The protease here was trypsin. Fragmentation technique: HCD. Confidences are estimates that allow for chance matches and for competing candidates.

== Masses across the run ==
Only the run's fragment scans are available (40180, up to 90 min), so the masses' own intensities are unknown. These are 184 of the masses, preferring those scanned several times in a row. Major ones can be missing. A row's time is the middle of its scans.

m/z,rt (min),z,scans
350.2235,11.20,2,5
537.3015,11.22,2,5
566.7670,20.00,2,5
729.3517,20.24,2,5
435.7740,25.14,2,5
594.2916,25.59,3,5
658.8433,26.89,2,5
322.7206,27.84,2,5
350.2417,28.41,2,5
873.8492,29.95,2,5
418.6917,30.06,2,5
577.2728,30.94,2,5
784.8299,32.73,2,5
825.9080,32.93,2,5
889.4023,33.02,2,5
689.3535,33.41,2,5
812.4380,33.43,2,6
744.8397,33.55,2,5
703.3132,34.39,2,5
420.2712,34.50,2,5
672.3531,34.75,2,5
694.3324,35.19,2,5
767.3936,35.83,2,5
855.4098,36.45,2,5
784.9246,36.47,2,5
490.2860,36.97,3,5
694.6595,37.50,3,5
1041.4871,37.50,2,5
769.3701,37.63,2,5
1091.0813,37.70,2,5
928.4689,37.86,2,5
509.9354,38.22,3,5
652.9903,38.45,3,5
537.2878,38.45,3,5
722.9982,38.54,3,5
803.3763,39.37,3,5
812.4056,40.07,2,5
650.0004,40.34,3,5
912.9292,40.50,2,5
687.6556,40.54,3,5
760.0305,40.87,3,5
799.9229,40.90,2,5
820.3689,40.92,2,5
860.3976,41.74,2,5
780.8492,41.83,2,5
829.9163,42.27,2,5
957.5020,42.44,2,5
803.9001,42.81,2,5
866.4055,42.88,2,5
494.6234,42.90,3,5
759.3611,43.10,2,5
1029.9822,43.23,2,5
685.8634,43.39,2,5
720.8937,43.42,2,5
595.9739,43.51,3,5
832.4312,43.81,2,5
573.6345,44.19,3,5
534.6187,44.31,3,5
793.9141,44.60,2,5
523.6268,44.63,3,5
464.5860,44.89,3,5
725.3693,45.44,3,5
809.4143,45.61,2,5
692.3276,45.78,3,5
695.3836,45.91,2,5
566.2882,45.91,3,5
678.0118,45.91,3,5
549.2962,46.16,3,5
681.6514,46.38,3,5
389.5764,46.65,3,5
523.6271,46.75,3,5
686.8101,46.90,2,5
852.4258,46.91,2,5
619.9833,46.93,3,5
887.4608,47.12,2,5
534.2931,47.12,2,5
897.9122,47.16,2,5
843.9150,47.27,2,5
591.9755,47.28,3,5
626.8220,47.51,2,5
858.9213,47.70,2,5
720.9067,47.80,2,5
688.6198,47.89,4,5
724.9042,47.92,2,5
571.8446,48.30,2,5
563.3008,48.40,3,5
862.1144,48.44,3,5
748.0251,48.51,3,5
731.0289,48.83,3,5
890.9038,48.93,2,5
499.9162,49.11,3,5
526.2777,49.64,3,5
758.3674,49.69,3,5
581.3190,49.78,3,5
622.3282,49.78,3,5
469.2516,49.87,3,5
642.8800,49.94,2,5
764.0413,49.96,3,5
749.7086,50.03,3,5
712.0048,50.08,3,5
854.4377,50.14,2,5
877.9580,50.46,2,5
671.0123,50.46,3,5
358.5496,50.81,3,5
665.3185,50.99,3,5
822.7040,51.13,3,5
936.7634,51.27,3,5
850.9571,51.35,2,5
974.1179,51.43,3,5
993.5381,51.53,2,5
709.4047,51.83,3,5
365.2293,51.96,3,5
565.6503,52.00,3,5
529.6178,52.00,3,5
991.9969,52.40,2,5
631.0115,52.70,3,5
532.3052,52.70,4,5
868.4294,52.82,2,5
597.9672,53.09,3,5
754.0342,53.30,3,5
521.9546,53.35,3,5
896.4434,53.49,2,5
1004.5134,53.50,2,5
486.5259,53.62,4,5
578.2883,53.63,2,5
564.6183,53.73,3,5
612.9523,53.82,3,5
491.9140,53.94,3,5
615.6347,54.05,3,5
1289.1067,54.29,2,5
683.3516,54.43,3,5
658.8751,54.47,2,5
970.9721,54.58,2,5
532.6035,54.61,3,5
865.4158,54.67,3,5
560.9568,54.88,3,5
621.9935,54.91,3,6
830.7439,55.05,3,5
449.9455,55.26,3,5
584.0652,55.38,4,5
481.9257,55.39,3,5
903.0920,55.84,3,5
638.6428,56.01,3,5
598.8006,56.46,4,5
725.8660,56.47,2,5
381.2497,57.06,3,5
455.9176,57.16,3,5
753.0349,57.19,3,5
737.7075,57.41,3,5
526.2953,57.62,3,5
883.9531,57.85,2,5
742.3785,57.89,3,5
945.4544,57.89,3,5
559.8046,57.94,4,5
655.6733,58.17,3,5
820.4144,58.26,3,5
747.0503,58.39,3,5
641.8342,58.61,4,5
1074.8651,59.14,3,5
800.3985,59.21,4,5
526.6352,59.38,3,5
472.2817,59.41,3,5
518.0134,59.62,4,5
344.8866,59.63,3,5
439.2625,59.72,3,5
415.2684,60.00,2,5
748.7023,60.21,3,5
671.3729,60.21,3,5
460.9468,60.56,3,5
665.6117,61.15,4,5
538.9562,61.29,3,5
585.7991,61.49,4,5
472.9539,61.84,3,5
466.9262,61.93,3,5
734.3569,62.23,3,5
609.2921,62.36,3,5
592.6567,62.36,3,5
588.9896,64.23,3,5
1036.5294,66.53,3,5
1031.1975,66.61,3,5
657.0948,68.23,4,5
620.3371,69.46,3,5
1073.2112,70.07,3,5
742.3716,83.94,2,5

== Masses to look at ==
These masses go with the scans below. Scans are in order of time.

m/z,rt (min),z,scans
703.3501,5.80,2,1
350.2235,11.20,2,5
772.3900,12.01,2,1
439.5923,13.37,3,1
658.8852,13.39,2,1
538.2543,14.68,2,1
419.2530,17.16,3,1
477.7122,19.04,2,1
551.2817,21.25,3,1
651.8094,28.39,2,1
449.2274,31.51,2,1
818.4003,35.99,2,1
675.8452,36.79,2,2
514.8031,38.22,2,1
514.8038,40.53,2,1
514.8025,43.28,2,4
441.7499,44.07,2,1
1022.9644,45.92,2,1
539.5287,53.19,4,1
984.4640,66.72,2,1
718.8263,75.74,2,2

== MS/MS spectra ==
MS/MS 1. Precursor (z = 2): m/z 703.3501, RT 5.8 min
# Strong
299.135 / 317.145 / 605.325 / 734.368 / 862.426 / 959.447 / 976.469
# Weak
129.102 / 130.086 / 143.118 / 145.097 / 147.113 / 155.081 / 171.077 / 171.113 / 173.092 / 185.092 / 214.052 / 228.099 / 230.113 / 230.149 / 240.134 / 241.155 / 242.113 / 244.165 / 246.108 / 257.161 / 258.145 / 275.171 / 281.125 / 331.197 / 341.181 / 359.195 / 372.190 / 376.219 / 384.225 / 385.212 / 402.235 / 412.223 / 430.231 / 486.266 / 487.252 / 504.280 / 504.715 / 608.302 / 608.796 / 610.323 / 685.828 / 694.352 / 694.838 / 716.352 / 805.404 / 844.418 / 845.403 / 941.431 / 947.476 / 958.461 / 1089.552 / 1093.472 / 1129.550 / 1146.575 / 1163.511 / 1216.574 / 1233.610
Rank 1: ATSGINGAETQTQK
Match confidence: 99%
Also possible: none found
Annotation: y1-18 (129.102), y1-17 (130.086), int. GI-28 (143.118), a2 (145.097), y1 (147.113), b2-18 (155.081), int. GI (171.113), b2 (173.092), int. TSG-18 (228.099), int. TQ (230.113), b3-18 (242.113), int. TSG (246.108), y2-18 (257.161), y2-17 (258.145), y2 (275.171), b4-18 (299.135), b4 (317.145), y3-17 (359.195), int. SGIN (372.190), y3 (376.219), a5 (402.235), b5-18 (412.223), b5 (430.231), y4-18 (486.266), y4-17 (487.252), y4 (504.280), y5 (605.325), y12-18(2+) (608.302), y12-17(2+) (608.796), p-17(2+) (694.838), y6-18 (716.352), y6 (734.368), y7 (805.404), y8-18 (844.418), y8-17 (845.403), y8 (862.426), y9-18 (958.461), y9-17 (959.447), y9 (976.469), y10 (1089.552), y11-17 (1129.550), y11 (1146.575), y12-17 (1216.574), y12 (1233.610)

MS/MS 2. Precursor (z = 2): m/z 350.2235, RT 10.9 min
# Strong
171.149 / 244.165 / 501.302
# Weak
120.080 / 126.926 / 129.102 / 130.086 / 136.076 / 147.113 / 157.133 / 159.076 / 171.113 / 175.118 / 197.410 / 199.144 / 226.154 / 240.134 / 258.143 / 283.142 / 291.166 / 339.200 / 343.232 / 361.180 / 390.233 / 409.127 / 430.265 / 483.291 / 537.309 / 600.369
Rank 1: VVASVPK
Match confidence: 99%
Also possible: none found
Annotation: y1-18 (129.102), y1-17 (130.086), y1 (147.113), int. AS (159.076), int. VA (171.113), a2 (171.149), b2 (199.144), y2-18 (226.154), int. VAS-18 (240.134), y2 (244.165), int. VAS (258.143), b4-18 (339.200), y3 (343.232), y4 (430.265), y5-18 (483.291), y5 (501.302), y6 (600.369)

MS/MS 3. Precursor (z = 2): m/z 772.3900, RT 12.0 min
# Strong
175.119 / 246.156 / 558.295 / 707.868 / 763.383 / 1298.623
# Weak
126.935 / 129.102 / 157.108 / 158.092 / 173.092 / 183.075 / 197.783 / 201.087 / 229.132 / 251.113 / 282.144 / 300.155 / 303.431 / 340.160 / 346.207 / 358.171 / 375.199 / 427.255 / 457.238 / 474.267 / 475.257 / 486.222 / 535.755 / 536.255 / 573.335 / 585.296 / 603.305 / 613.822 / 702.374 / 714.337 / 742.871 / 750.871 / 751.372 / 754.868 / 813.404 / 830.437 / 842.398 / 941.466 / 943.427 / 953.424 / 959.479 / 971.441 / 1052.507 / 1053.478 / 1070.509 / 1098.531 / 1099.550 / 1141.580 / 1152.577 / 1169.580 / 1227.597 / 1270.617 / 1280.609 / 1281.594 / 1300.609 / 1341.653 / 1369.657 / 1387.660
Rank 1: EAVEREQEVVEAR
Match confidence: 99%
Also possible: none found
Annotation: y1-18 (157.108), y1-17 (158.092), a2 (173.092), y1 (175.119), b2-18 (183.075), b2 (201.087), y2-17 (229.132), y2 (246.156), b3-18 (282.144), b3 (300.155), y3-17 (358.171), y3 (375.199), y4-17 (457.238), y4 (474.267), b8(2+) (486.222), b9(2+) (535.755), b9(2+) M+1 (536.255), y9(2+) (558.295), y5 (573.335), b5 (585.296), y6 (702.374), y12(2+) (707.868), b6 (714.337), p-18(2+) (763.383), y7-17 (813.404), y7 (830.437), b7 (842.398), y8-18 (941.466), b8-18 (953.424), y8 (959.479), b8 (971.441), b9-18 (1052.507), b9-17 (1053.478), b9 (1070.509), a10 (1141.580), b10 (1169.580), y10-17 (1227.597), b11-18 (1280.609), b11-17 (1281.594), b11 (1298.623), b12 (1369.657)

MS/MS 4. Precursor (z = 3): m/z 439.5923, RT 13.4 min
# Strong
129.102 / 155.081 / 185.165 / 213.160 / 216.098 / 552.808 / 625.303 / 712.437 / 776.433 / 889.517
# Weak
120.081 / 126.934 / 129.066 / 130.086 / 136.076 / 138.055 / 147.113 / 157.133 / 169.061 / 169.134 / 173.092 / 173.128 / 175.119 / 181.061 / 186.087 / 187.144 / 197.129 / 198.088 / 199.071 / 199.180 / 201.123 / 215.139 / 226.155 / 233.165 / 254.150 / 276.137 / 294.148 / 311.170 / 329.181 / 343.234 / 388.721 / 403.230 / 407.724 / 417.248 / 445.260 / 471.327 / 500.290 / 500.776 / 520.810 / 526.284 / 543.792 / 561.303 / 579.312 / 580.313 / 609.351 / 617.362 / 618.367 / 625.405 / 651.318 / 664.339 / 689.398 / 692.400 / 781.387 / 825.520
Rank 1: VISQISAM(ox)KPVK
Match confidence: 99%
Also possible: none found
Annotation: y1-18 (129.102), y1-17 (130.086), y1 (147.113), int. PV-28 (169.134), int. IS-28 (173.128), a2 (185.165), int. PV (197.129), int. SQ-18 (198.088), int. IS (201.123), b2 (213.160), int. SQ (216.098), int. KP (226.155), int. M(ox)K (276.137), int. ISQ-18 (311.170), int. ISQ (329.181), y3 (343.234), y7(2+) (388.721), y8(2+) (445.260), y4 (471.327), y9-18(2+) (500.290), y9-17(2+) (500.776), y10-64(2+) (520.810), y10(2+) (552.808), y11(2+) (609.351), y5 (618.367), y6-64 (625.405), y6 (689.398), y7-64 (712.437), y7 (776.433), y8-64 (825.520), y8 (889.517)

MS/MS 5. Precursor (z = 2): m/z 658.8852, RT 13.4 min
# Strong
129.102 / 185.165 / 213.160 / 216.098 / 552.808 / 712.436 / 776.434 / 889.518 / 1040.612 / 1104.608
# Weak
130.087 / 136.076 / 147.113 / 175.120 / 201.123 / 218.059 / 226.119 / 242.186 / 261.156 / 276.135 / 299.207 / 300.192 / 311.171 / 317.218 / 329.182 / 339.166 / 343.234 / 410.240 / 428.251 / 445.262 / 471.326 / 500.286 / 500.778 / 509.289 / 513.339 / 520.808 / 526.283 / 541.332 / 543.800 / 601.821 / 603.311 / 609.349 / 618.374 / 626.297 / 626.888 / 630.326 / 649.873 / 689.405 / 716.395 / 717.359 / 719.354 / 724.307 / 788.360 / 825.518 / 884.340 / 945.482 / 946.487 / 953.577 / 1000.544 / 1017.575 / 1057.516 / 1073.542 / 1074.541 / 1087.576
Same neutral mass as scan 4, at another charge and at about the same time. Shared peaks include scan 4's y3, y4, y6, y7, y8, y8(2+), y10(2+) and y11(2+).
Rank 1: VISQISAM(ox)KPVK
Match confidence: 99%
Also possible: none found
Annotation: y1-18 (129.102), y1-17 (130.087), y1 (147.113), a2 (185.165), int. IS (201.123), b2 (213.160), int. SQ (216.098), b3 (300.192), int. ISQ-18 (311.171), int. ISQ (329.182), y3 (343.234), b4-18 (410.240), b4 (428.251), y8(2+) (445.262), y4 (471.326), y9-18(2+) (500.286), y9-17(2+) (500.778), y9(2+) (509.289), a5 (513.339), y10-64(2+) (520.808), b5 (541.332), y10-18(2+) (543.800), y10(2+) (552.808), y11(2+) (609.349), p-64(2+) (626.888), p-18(2+) (649.873), y6 (689.405), y7-64 (712.436), y7 (776.434), y8-64 (825.518), y8 (889.518), y9-64 (953.577), y9-17 (1000.544), y9 (1017.575), y10-64 (1040.612), y10-17 (1087.576), y10 (1104.608)

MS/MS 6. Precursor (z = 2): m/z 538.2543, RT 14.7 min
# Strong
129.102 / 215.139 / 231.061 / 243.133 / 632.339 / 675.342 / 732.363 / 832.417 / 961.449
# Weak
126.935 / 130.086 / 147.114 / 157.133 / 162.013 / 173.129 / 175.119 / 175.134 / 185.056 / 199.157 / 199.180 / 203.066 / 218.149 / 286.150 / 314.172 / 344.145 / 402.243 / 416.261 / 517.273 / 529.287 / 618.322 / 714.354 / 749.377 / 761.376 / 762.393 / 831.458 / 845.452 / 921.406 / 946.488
Rank 1: DDLGGTDVQR
Match confidence: 99%
Also possible: none found
Annotation: y1 (175.119), a2 (203.066), b2 (231.061), y2-17 (286.150), b3 (344.145), y3 (402.243), y4 (517.273), y5 (618.322), y6 (675.342), y7-18 (714.354), y7 (732.363), y8 (845.452)

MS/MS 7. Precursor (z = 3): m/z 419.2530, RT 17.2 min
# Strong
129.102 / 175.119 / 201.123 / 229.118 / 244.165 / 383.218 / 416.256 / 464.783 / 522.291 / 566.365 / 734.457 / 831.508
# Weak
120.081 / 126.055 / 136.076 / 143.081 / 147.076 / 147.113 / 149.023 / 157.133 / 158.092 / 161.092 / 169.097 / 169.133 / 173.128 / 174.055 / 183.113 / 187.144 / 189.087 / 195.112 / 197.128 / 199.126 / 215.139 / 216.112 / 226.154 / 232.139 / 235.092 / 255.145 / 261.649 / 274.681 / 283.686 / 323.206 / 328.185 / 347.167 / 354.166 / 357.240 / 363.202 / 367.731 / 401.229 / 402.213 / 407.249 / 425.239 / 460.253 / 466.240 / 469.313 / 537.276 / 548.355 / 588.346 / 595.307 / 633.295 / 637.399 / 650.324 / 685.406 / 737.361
Rank 1: VEVPPPAPPKPK
Match confidence: 99%
Also possible: none found
Annotation: y1-18 (129.102), y1 (147.113), int. PA (169.097), int. VP-28 (169.133), int. PP (195.112), int. VP (197.128), a2 (201.123), y2-18 (226.154), b2 (229.118), y2 (244.165), y5(2+) (283.686), int. PPK (323.206), b3 (328.185), int. PPPA (363.202), y7(2+) (367.731), y8(2+) (416.256), b4 (425.239), int. PPPAP (460.253), y9(2+) (464.783), y4 (469.313), b5 (522.291), y5 (566.365), int. PPAPPK (588.346), y6 (637.399), y7 (734.457), y8 (831.508)

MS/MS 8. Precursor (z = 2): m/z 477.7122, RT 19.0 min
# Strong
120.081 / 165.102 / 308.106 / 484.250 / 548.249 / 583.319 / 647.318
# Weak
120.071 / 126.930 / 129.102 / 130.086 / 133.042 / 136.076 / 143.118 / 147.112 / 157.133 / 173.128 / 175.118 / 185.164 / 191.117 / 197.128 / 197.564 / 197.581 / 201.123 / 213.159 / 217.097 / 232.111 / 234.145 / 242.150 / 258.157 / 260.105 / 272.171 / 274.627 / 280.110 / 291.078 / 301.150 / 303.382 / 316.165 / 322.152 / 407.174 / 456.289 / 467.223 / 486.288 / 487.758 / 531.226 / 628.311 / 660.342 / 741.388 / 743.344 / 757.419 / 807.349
Rank 1: FC(cam)VPEM(ox)R
Match confidence: 99%
Also possible: none found
Annotation: imm(F) (120.081), imm(C(cam)) (133.042), y1 (175.118), int. VP (197.128), int. C(cam)V-28 (232.111), y2-64 (258.157), int. C(cam)V (260.105), y4(2+) (274.627), a2 (280.110), b2 (308.106), y2 (322.152), b3 (407.174), y4-64 (484.250), y4-17 (531.226), y4 (548.249), y5-64 (583.319), y5 (647.318), y6-64 (743.344), y6 (807.349)

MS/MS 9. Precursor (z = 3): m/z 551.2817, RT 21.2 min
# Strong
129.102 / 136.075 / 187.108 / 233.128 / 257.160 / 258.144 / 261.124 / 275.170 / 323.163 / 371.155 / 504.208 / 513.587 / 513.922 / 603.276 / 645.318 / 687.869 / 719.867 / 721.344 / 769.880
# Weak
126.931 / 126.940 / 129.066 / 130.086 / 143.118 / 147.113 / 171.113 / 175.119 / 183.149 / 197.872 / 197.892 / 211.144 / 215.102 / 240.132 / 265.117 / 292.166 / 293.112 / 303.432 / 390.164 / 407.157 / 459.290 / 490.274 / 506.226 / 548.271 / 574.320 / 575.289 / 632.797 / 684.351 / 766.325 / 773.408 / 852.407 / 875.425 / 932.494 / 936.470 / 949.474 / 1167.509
Rank 1: IPYENVYKPGTDQK
Match confidence: 99%
Also possible: none found
Annotation: y1-18 (129.102), y1-17 (130.086), imm(Y) (136.075), y1 (147.113), a2 (183.149), b2 (211.144), y2-18 (257.160), y2-17 (258.144), y2 (275.170), y6(2+) (323.163), int. PGTD (371.155), int. PYE (390.164), int. YEN (407.157), int. PYEN (504.208), int. YENV (506.226), y13(3+) (513.587), y13(3+) M+1 (513.922), y5 (548.271), y10(2+) (575.289), int. PYENV (603.276), y6 (645.318), y12(2+) (721.344), y13(2+) (769.880), y7 (773.408), y8 (936.470)

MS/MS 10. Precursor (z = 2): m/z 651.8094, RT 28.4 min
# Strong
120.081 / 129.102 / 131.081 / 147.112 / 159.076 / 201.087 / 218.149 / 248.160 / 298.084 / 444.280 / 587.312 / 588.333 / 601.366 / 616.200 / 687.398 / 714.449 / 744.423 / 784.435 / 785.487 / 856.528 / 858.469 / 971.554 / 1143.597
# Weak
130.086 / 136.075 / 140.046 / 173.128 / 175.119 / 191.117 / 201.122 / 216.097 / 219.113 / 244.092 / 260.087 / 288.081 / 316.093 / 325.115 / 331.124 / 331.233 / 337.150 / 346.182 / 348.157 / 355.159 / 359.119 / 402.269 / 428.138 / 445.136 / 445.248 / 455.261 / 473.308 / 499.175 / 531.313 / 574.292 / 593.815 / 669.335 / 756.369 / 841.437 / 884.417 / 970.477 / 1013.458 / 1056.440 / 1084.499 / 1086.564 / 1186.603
Rank 1: FAAEQSPYFSR
Match confidence: 90%
Also possible: none found
Annotation: imm(F) (120.081), imm(Y) (136.075), y1 (175.119), a2 (191.117), b2 (219.113), y5 (669.335), y6 (756.369), y7 (884.417), y8 (1013.458), y9 (1084.499)
Probable second peptide in the scan: SAGDDAALQAAIAK (2+), giving y1 (147.112), b2 (159.076), b3 (216.097), y2 (218.149), b4 (331.124), y3 (331.233), y4 (402.269), y5 (473.308), y6 (601.366), y7 (714.449), y8 (785.487), y9 (856.528), y10 (971.554), y12 (1143.597)

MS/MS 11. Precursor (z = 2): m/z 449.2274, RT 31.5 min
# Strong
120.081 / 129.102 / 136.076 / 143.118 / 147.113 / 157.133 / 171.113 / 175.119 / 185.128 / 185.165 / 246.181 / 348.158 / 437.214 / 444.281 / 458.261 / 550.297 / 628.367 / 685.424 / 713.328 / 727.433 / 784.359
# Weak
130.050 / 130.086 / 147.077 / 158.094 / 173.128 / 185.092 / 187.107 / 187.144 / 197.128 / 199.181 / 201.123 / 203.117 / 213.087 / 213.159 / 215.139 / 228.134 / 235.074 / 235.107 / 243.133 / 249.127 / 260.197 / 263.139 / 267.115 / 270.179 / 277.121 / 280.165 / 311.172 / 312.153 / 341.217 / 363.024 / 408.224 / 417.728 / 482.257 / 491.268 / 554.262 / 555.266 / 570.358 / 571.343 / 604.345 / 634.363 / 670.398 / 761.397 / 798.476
Rank 1: LASAM(ox)NFK
Match confidence: 75%
Also possible: none of these [25%]
Annotation: imm(F) (120.081), y1-18 (129.102), y1-17 (130.086), y1 (147.113), a2 (157.133), b2 (185.128), y6-18(2+) (348.158), y3 (408.224), y6 (713.328), y7 (784.359)

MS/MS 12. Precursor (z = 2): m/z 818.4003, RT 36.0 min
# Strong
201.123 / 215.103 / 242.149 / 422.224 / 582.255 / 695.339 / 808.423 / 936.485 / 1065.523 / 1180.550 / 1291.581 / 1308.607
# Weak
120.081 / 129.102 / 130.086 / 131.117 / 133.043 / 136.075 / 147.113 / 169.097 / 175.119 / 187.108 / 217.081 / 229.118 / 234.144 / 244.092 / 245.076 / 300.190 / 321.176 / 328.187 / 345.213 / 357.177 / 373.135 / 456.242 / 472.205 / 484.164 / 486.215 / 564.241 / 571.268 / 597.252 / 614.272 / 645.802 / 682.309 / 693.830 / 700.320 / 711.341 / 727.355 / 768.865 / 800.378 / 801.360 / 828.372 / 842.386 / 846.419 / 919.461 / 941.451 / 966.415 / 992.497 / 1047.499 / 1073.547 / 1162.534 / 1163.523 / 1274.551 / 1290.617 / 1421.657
Rank 1: VDIQDEQLLC(cam)TSSK
Match confidence: 99%
Also possible: none found
Annotation: y1-18 (129.102), y1-17 (130.086), imm(C(cam)) (133.043), y1 (147.113), a2 (187.108), int. DI-28 (201.123), b2 (215.103), int. DE-28 (217.081), int. DI (229.118), y2 (234.144), int. IQ (242.149), int. QD (244.092), int. DE (245.076), a3 (300.190), y3 (321.176), b3 (328.187), int. DIQ (357.177), int. QDE (373.135), y4 (422.224), b4 (456.242), int. DIQD (472.205), y5-18 (564.241), b5 (571.268), y5 (582.255), y11-18(2+) (645.802), b6-18 (682.309), y6 (695.339), b6 (700.320), y13(2+) (768.865), a7 (800.378), y7 (808.423), b7 (828.372), y8-17 (919.461), y8 (936.485), b8 (941.451), y9 (1065.523), y10-18 (1162.534), y10-17 (1163.523), y10 (1180.550), y11-17 (1291.581), y11 (1308.607)

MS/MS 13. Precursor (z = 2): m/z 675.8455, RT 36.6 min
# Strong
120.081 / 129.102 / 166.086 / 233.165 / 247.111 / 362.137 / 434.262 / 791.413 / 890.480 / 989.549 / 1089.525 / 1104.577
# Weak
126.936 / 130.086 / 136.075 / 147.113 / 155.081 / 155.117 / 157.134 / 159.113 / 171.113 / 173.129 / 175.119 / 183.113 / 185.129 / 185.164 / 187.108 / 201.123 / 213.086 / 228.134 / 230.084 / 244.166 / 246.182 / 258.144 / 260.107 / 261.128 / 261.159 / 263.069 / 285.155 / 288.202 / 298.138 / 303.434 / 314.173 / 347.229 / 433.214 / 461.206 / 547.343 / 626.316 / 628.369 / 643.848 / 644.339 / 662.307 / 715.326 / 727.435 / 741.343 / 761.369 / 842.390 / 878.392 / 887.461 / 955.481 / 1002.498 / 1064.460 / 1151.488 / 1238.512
Rank 1: VM(ox)DVVDEISTVK
Match confidence: 99%
Also possible: none found
Annotation: y1-18 (129.102), y1-17 (130.086), y1 (147.113), b2-64 (183.113), y2 (246.182), b2 (247.111), b3-64 (298.138), int. DVV (314.173), y3 (347.229), b3 (362.137), a4 (433.214), y4 (434.262), b4 (461.206), y5 (547.343), y11(2+) (626.316), p-64(2+) (643.848), y7 (791.413), y8 (890.480), y9 (989.549), y10 (1104.577)
Probable second peptide in the scan: FLSDC(cam)VGPVVEK (2+), giving b2 (261.159), y6 (628.369), y7 (727.435), y8 (887.461), y9 (1002.498), y10 (1089.525)

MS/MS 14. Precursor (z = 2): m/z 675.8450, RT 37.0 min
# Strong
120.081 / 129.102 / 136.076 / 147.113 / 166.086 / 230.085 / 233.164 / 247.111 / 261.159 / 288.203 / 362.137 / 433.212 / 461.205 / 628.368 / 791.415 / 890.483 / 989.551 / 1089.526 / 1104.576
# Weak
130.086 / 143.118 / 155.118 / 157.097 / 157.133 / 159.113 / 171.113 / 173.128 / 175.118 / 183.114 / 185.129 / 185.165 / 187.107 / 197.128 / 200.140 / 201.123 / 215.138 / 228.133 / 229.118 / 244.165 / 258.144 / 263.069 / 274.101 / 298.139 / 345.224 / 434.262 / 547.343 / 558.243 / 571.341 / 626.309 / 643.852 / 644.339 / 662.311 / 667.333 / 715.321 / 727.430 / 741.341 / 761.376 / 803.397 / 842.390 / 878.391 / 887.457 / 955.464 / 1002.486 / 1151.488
The same precursor as scan 13 and at about the same time. Shared peaks include that scan's y1, y4, y5, y7, y8, y9, y10 and y11(2+).
Rank 1: VM(ox)DVVDEISTVK
Match confidence: 99%
Also possible: none found
Annotation: y1-18 (129.102), y1-17 (130.086), y1 (147.113), b2-64 (183.114), b2 (247.111), b3-64 (298.139), b3 (362.137), a4 (433.212), y4 (434.262), b4 (461.205), y5 (547.343), y11(2+) (626.309), p-17(2+) (667.333), y7 (791.415), y8 (890.483), y9 (989.551), y10 (1104.576)

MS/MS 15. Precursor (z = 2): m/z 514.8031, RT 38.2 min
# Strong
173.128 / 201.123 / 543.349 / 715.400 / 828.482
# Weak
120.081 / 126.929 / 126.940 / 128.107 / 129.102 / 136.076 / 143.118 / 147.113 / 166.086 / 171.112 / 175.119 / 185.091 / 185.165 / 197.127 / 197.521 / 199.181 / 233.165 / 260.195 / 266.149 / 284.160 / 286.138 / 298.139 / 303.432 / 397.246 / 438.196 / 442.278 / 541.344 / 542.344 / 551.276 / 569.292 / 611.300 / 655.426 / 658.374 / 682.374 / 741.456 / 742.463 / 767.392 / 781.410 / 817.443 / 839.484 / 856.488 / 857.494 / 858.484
Rank 1: SILGDPSVLK
Match confidence: 90%
Also possible: none found
Annotation: y1-18 (129.102), y1 (147.113), a2 (173.128), int. PS (185.091), b2 (201.123), y2 (260.195), int. PSV-18 (266.149), int. PSV (284.160), int. PSVL (397.246), y5 (543.349), y6 (658.374), y7 (715.400), y8 (828.482)
Probable second peptide in the scan: AVDSLVPIGR (2+), giving b2 (171.112), y1 (175.119), b3 (286.138), y4 (442.278), y5 (541.344), b7 (682.374), y7 (741.456), y8 (856.488)

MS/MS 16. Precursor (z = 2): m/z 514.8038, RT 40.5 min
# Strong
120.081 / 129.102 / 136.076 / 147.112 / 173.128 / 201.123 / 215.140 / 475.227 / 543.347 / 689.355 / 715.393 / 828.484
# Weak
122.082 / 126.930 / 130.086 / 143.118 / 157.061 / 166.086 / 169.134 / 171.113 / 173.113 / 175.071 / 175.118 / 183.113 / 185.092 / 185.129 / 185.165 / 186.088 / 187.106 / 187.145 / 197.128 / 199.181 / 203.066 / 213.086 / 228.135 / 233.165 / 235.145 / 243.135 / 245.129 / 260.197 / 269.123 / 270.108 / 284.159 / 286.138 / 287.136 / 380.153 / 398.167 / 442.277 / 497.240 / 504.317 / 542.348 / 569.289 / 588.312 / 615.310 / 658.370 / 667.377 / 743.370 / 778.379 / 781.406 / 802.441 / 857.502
The same precursor as scan 15, but 2 min later. The peaks in common include scan 15's b2, y1, y2, y5, y6, y7 and y8.
Rank 1: SILGDPSVLK
Match confidence: 95%
Also possible: none found
Annotation: y1-18 (129.102), y1-17 (130.086), y1 (147.112), a2 (173.128), b2-18 (183.113), b2 (201.123), y2 (260.197), int. GDP (270.108), int. PSV (284.159), int. LGD (286.138), y5 (543.347), y6 (658.370), y7 (715.393), y8 (828.484)

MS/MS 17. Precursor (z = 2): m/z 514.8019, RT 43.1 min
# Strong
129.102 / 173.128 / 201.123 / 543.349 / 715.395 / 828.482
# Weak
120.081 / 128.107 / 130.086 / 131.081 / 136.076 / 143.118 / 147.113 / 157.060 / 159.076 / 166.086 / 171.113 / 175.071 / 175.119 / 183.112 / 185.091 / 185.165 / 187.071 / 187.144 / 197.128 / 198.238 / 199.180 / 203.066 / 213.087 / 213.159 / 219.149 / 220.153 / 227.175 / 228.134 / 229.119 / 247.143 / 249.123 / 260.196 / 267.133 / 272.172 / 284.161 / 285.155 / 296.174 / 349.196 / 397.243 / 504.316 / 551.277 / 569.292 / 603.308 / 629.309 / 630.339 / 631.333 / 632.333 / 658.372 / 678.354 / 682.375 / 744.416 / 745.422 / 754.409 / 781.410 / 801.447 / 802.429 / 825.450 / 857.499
Same precursor as scan 15, but 5 min later. Shared peaks include scan 15's b2, y1, y2, y5, y6, y7 and y8.
Rank 1: SILGDPSVLK
Match confidence: 95%
Also possible: none found
Annotation: y1-18 (129.102), y1-17 (130.086), int. LG-28 (143.118), y1 (147.113), int. LG (171.113), a2 (173.128), b2-18 (183.112), int. PS (185.091), int. VL-28 (185.165), int. IL-28 (199.180), b2 (201.123), int. DP (213.087), int. VL (213.159), int. IL (227.175), y2 (260.196), int. PSV (284.161), y7-18(2+) (349.196), int. PSVL (397.243), y5 (543.349), y6 (658.372), y7 (715.395), y8 (828.482)

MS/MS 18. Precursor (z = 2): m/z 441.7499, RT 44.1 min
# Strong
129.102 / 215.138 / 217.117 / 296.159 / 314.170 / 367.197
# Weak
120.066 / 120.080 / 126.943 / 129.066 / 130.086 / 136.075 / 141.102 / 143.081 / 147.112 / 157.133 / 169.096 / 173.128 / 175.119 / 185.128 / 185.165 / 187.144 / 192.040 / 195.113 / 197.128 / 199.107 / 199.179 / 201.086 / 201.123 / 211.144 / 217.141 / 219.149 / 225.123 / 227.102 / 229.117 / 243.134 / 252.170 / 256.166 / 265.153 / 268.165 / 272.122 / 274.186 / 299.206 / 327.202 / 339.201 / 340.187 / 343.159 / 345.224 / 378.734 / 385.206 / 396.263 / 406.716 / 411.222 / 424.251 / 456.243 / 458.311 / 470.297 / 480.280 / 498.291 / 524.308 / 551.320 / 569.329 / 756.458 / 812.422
Rank 1: EIAALAPPT
Match confidence: 99%
Also possible: none found
Annotation: y1 (120.066), int. AP-28 (141.102), int. AA (143.081), int. IA-28 (157.133), int. AP (169.096), int. IA (185.128), int. PP (195.113), y2-18 (199.107), a2 (215.138), y2 (217.117), b2-18 (225.123), b2 (243.134), int. IAA (256.166), b3-18 (296.159), b3 (314.170), int. AALA (327.202), b4-18 (367.197), b4 (385.206), a5 (470.297), b5-18 (480.280), b5 (498.291), b6-18 (551.320), b6 (569.329)

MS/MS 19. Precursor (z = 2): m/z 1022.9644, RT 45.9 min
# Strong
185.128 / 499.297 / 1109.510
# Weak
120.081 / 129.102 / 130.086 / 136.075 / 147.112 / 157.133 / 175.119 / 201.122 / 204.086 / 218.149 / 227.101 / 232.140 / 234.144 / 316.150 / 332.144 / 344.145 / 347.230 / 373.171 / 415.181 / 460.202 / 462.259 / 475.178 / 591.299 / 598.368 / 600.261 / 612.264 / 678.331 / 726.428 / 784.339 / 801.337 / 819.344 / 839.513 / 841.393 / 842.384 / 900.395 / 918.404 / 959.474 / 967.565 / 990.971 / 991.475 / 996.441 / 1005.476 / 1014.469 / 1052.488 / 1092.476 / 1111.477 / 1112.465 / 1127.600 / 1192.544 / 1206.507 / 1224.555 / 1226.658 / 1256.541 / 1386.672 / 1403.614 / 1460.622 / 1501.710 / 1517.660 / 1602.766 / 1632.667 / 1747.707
Rank 1: IAIDDGGFM(ox)GPNYSEDLSK
Match confidence: 99%
Also possible: none found
Annotation: imm(F) (120.081), y1-18 (129.102), y1-17 (130.086), imm(Y) (136.075), y1 (147.112), a2 (157.133), b2 (185.128), y2 (234.144), int. DLS (316.150), int. IDD (344.145), y3 (347.230), int. AIDD (415.181), y4 (462.259), y5 (591.299), y6 (678.331), y7 (841.393), b9-18 (918.404), y9 (1052.488), y10-17 (1092.476), y10 (1109.510), y11-64 (1192.544), y11 (1256.541), y12 (1403.614), y13 (1460.622), y14 (1517.660), y15 (1632.667), y16 (1747.707)

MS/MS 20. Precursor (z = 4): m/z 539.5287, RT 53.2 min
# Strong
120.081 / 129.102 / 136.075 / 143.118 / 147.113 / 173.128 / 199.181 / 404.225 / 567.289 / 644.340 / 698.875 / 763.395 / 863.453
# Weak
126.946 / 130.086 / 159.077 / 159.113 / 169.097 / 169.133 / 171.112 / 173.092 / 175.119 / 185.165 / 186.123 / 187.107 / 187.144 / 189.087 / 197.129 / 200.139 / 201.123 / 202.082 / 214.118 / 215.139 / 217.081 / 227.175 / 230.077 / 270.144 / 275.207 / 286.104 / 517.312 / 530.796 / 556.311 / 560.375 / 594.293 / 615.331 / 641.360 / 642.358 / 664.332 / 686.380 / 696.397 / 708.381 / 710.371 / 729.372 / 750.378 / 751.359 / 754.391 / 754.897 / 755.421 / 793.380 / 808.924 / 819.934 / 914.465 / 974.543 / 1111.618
Rank 1: VNDTSLEDVAHEDAVATLKK
Match confidence: 99%
Also possible: none found
Annotation: y1-18 (129.102), y1-17 (130.086), y1 (147.113), a2 (186.123), b2 (214.118), y2 (275.207), y10(2+) (556.311), y5 (560.375), y12(2+) (641.360), y13(2+) (698.875), y14-18(2+) (754.391), y14-18(2+) M+1 (754.897), y14(2+) (763.395), y15(2+) (819.934), y16(2+) (863.453), y9 (974.543), y10 (1111.618)

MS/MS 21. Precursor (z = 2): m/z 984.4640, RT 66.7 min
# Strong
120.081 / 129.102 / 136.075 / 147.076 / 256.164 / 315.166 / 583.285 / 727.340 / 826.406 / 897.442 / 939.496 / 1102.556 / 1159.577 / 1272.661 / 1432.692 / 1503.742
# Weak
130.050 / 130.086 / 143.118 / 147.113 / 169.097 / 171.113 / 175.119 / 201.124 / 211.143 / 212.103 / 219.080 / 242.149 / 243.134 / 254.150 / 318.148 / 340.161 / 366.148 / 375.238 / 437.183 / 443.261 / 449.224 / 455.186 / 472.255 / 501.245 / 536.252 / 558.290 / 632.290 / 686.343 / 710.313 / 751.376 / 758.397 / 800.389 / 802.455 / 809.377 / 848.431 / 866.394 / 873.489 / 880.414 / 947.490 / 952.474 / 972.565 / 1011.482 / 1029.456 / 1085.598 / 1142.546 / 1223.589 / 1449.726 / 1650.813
Rank 1: VAM(ox)FAC(cam)LGYIVPEYYR
Match confidence: 90%
Also possible: none found
Annotation: imm(F) (120.081), imm(Y) (136.075), a2 (143.118), b2 (171.113), y1 (175.119), int. AM(ox) (219.080), b3-64 (254.150), b3 (318.148), int. AM(ox)F (366.148), int. AM(ox)FA (437.183), b5-64 (472.255), y3 (501.245), b5 (536.252), b6-64 (632.290), y5-17 (710.313), y5 (727.340), b7 (809.377), y6 (826.406), b8 (866.394), y7 (939.496), p-64(2+) (952.474), b9 (1029.456), y8 (1102.556), b10 (1142.546), y9 (1159.577), b11-18 (1223.589), y10 (1272.661), y11 (1432.692), y12 (1503.742), y13 (1650.813)

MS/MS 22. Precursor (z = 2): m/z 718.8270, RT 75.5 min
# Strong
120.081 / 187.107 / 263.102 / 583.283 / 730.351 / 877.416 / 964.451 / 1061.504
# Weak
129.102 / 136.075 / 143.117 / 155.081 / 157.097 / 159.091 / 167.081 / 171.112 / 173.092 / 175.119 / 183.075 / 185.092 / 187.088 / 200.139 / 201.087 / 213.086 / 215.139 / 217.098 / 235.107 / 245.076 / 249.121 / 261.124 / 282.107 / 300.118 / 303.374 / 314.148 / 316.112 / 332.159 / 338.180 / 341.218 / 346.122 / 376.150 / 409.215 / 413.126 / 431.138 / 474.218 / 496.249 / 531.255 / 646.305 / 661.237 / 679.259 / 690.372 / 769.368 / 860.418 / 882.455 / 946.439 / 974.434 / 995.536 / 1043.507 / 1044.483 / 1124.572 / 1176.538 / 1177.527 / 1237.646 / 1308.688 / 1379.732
Rank 1: (ac)-AFDPSFFSSAYR
Match confidence: 99%
Also possible: none found
Annotation: imm(F) (120.081), imm(Y) (136.075), int. PS-28 (157.097), int. PS-18 (167.081), y1 (175.119), int. PS (185.092), int. DP (213.086), int. SF-18 (217.098), int. SF (235.107), b2 (261.124), int. FD (263.102), int. DPS-18 (282.107), int. DPS (300.118), int. PSF-18 (314.148), int. PSF (332.159), y2 (338.180), b3 (376.150), y3 (409.215), y8-17(2+) (474.218), y4 (496.249), y9(2+) (531.255), y5 (583.283), y6 (730.351), y7 (877.416), y8-18 (946.439), y8 (964.451), y9-18 (1043.507), y9-17 (1044.483), y9 (1061.504), y10 (1176.538)

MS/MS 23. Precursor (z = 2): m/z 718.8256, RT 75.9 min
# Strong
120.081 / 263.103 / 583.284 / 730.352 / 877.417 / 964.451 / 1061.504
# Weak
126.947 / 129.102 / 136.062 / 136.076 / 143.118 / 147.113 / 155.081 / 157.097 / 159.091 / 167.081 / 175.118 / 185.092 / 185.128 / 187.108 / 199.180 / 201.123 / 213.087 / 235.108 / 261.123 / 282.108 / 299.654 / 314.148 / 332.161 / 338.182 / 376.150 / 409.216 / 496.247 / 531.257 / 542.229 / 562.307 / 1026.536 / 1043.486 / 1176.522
The same precursor as scan 22 and at about the same time. The peaks in common include that scan's y4, y5, y6, y7, y8, y9, y9(2+) and y10.
Rank 1: (ac)-AFDPSFFSSAYR
Match confidence: 99%
Also possible: none found
Annotation: imm(F) (120.081), imm(Y) (136.076), int. PS-28 (157.097), int. PS-18 (167.081), y1 (175.118), int. PS (185.092), int. DP (213.087), int. SF (235.108), b2 (261.123), int. FD (263.103), int. PSF-18 (314.148), int. PSF (332.161), y2 (338.182), b3 (376.150), y3 (409.216), y4 (496.247), y9(2+) (531.257), b5-18 (542.229), y5 (583.284), y6 (730.352), y7 (877.417), y8 (964.451), y9-18 (1043.486), y9 (1061.504), y10 (1176.522)

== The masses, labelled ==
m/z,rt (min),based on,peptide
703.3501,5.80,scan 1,ATSGINGAETQTQK
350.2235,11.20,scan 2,VVASVPK
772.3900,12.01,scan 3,EAVEREQEVVEAR
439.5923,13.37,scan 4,VISQISAM(ox)KPVK
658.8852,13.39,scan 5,VISQISAM(ox)KPVK
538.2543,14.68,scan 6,DDLGGTDVQR
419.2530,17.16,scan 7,VEVPPPAPPKPK
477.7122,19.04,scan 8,FC(cam)VPEM(ox)R
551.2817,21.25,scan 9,IPYENVYKPGTDQK
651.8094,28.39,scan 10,FAAEQSPYFSR
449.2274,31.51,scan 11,LASAM(ox)NFK (uncertain)
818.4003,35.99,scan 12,VDIQDEQLLC(cam)TSSK
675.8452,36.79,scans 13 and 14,VM(ox)DVVDEISTVK
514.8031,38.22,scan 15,SILGDPSVLK
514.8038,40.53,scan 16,SILGDPSVLK
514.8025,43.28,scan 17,SILGDPSVLK
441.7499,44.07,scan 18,EIAALAPPT
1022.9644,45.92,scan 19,IAIDDGGFM(ox)GPNYSEDLSK
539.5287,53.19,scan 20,VNDTSLEDVAHEDAVATLKK
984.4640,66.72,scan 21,VAM(ox)FAC(cam)LGYIVPEYYR
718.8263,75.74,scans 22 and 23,(ac)-AFDPSFFSSAYR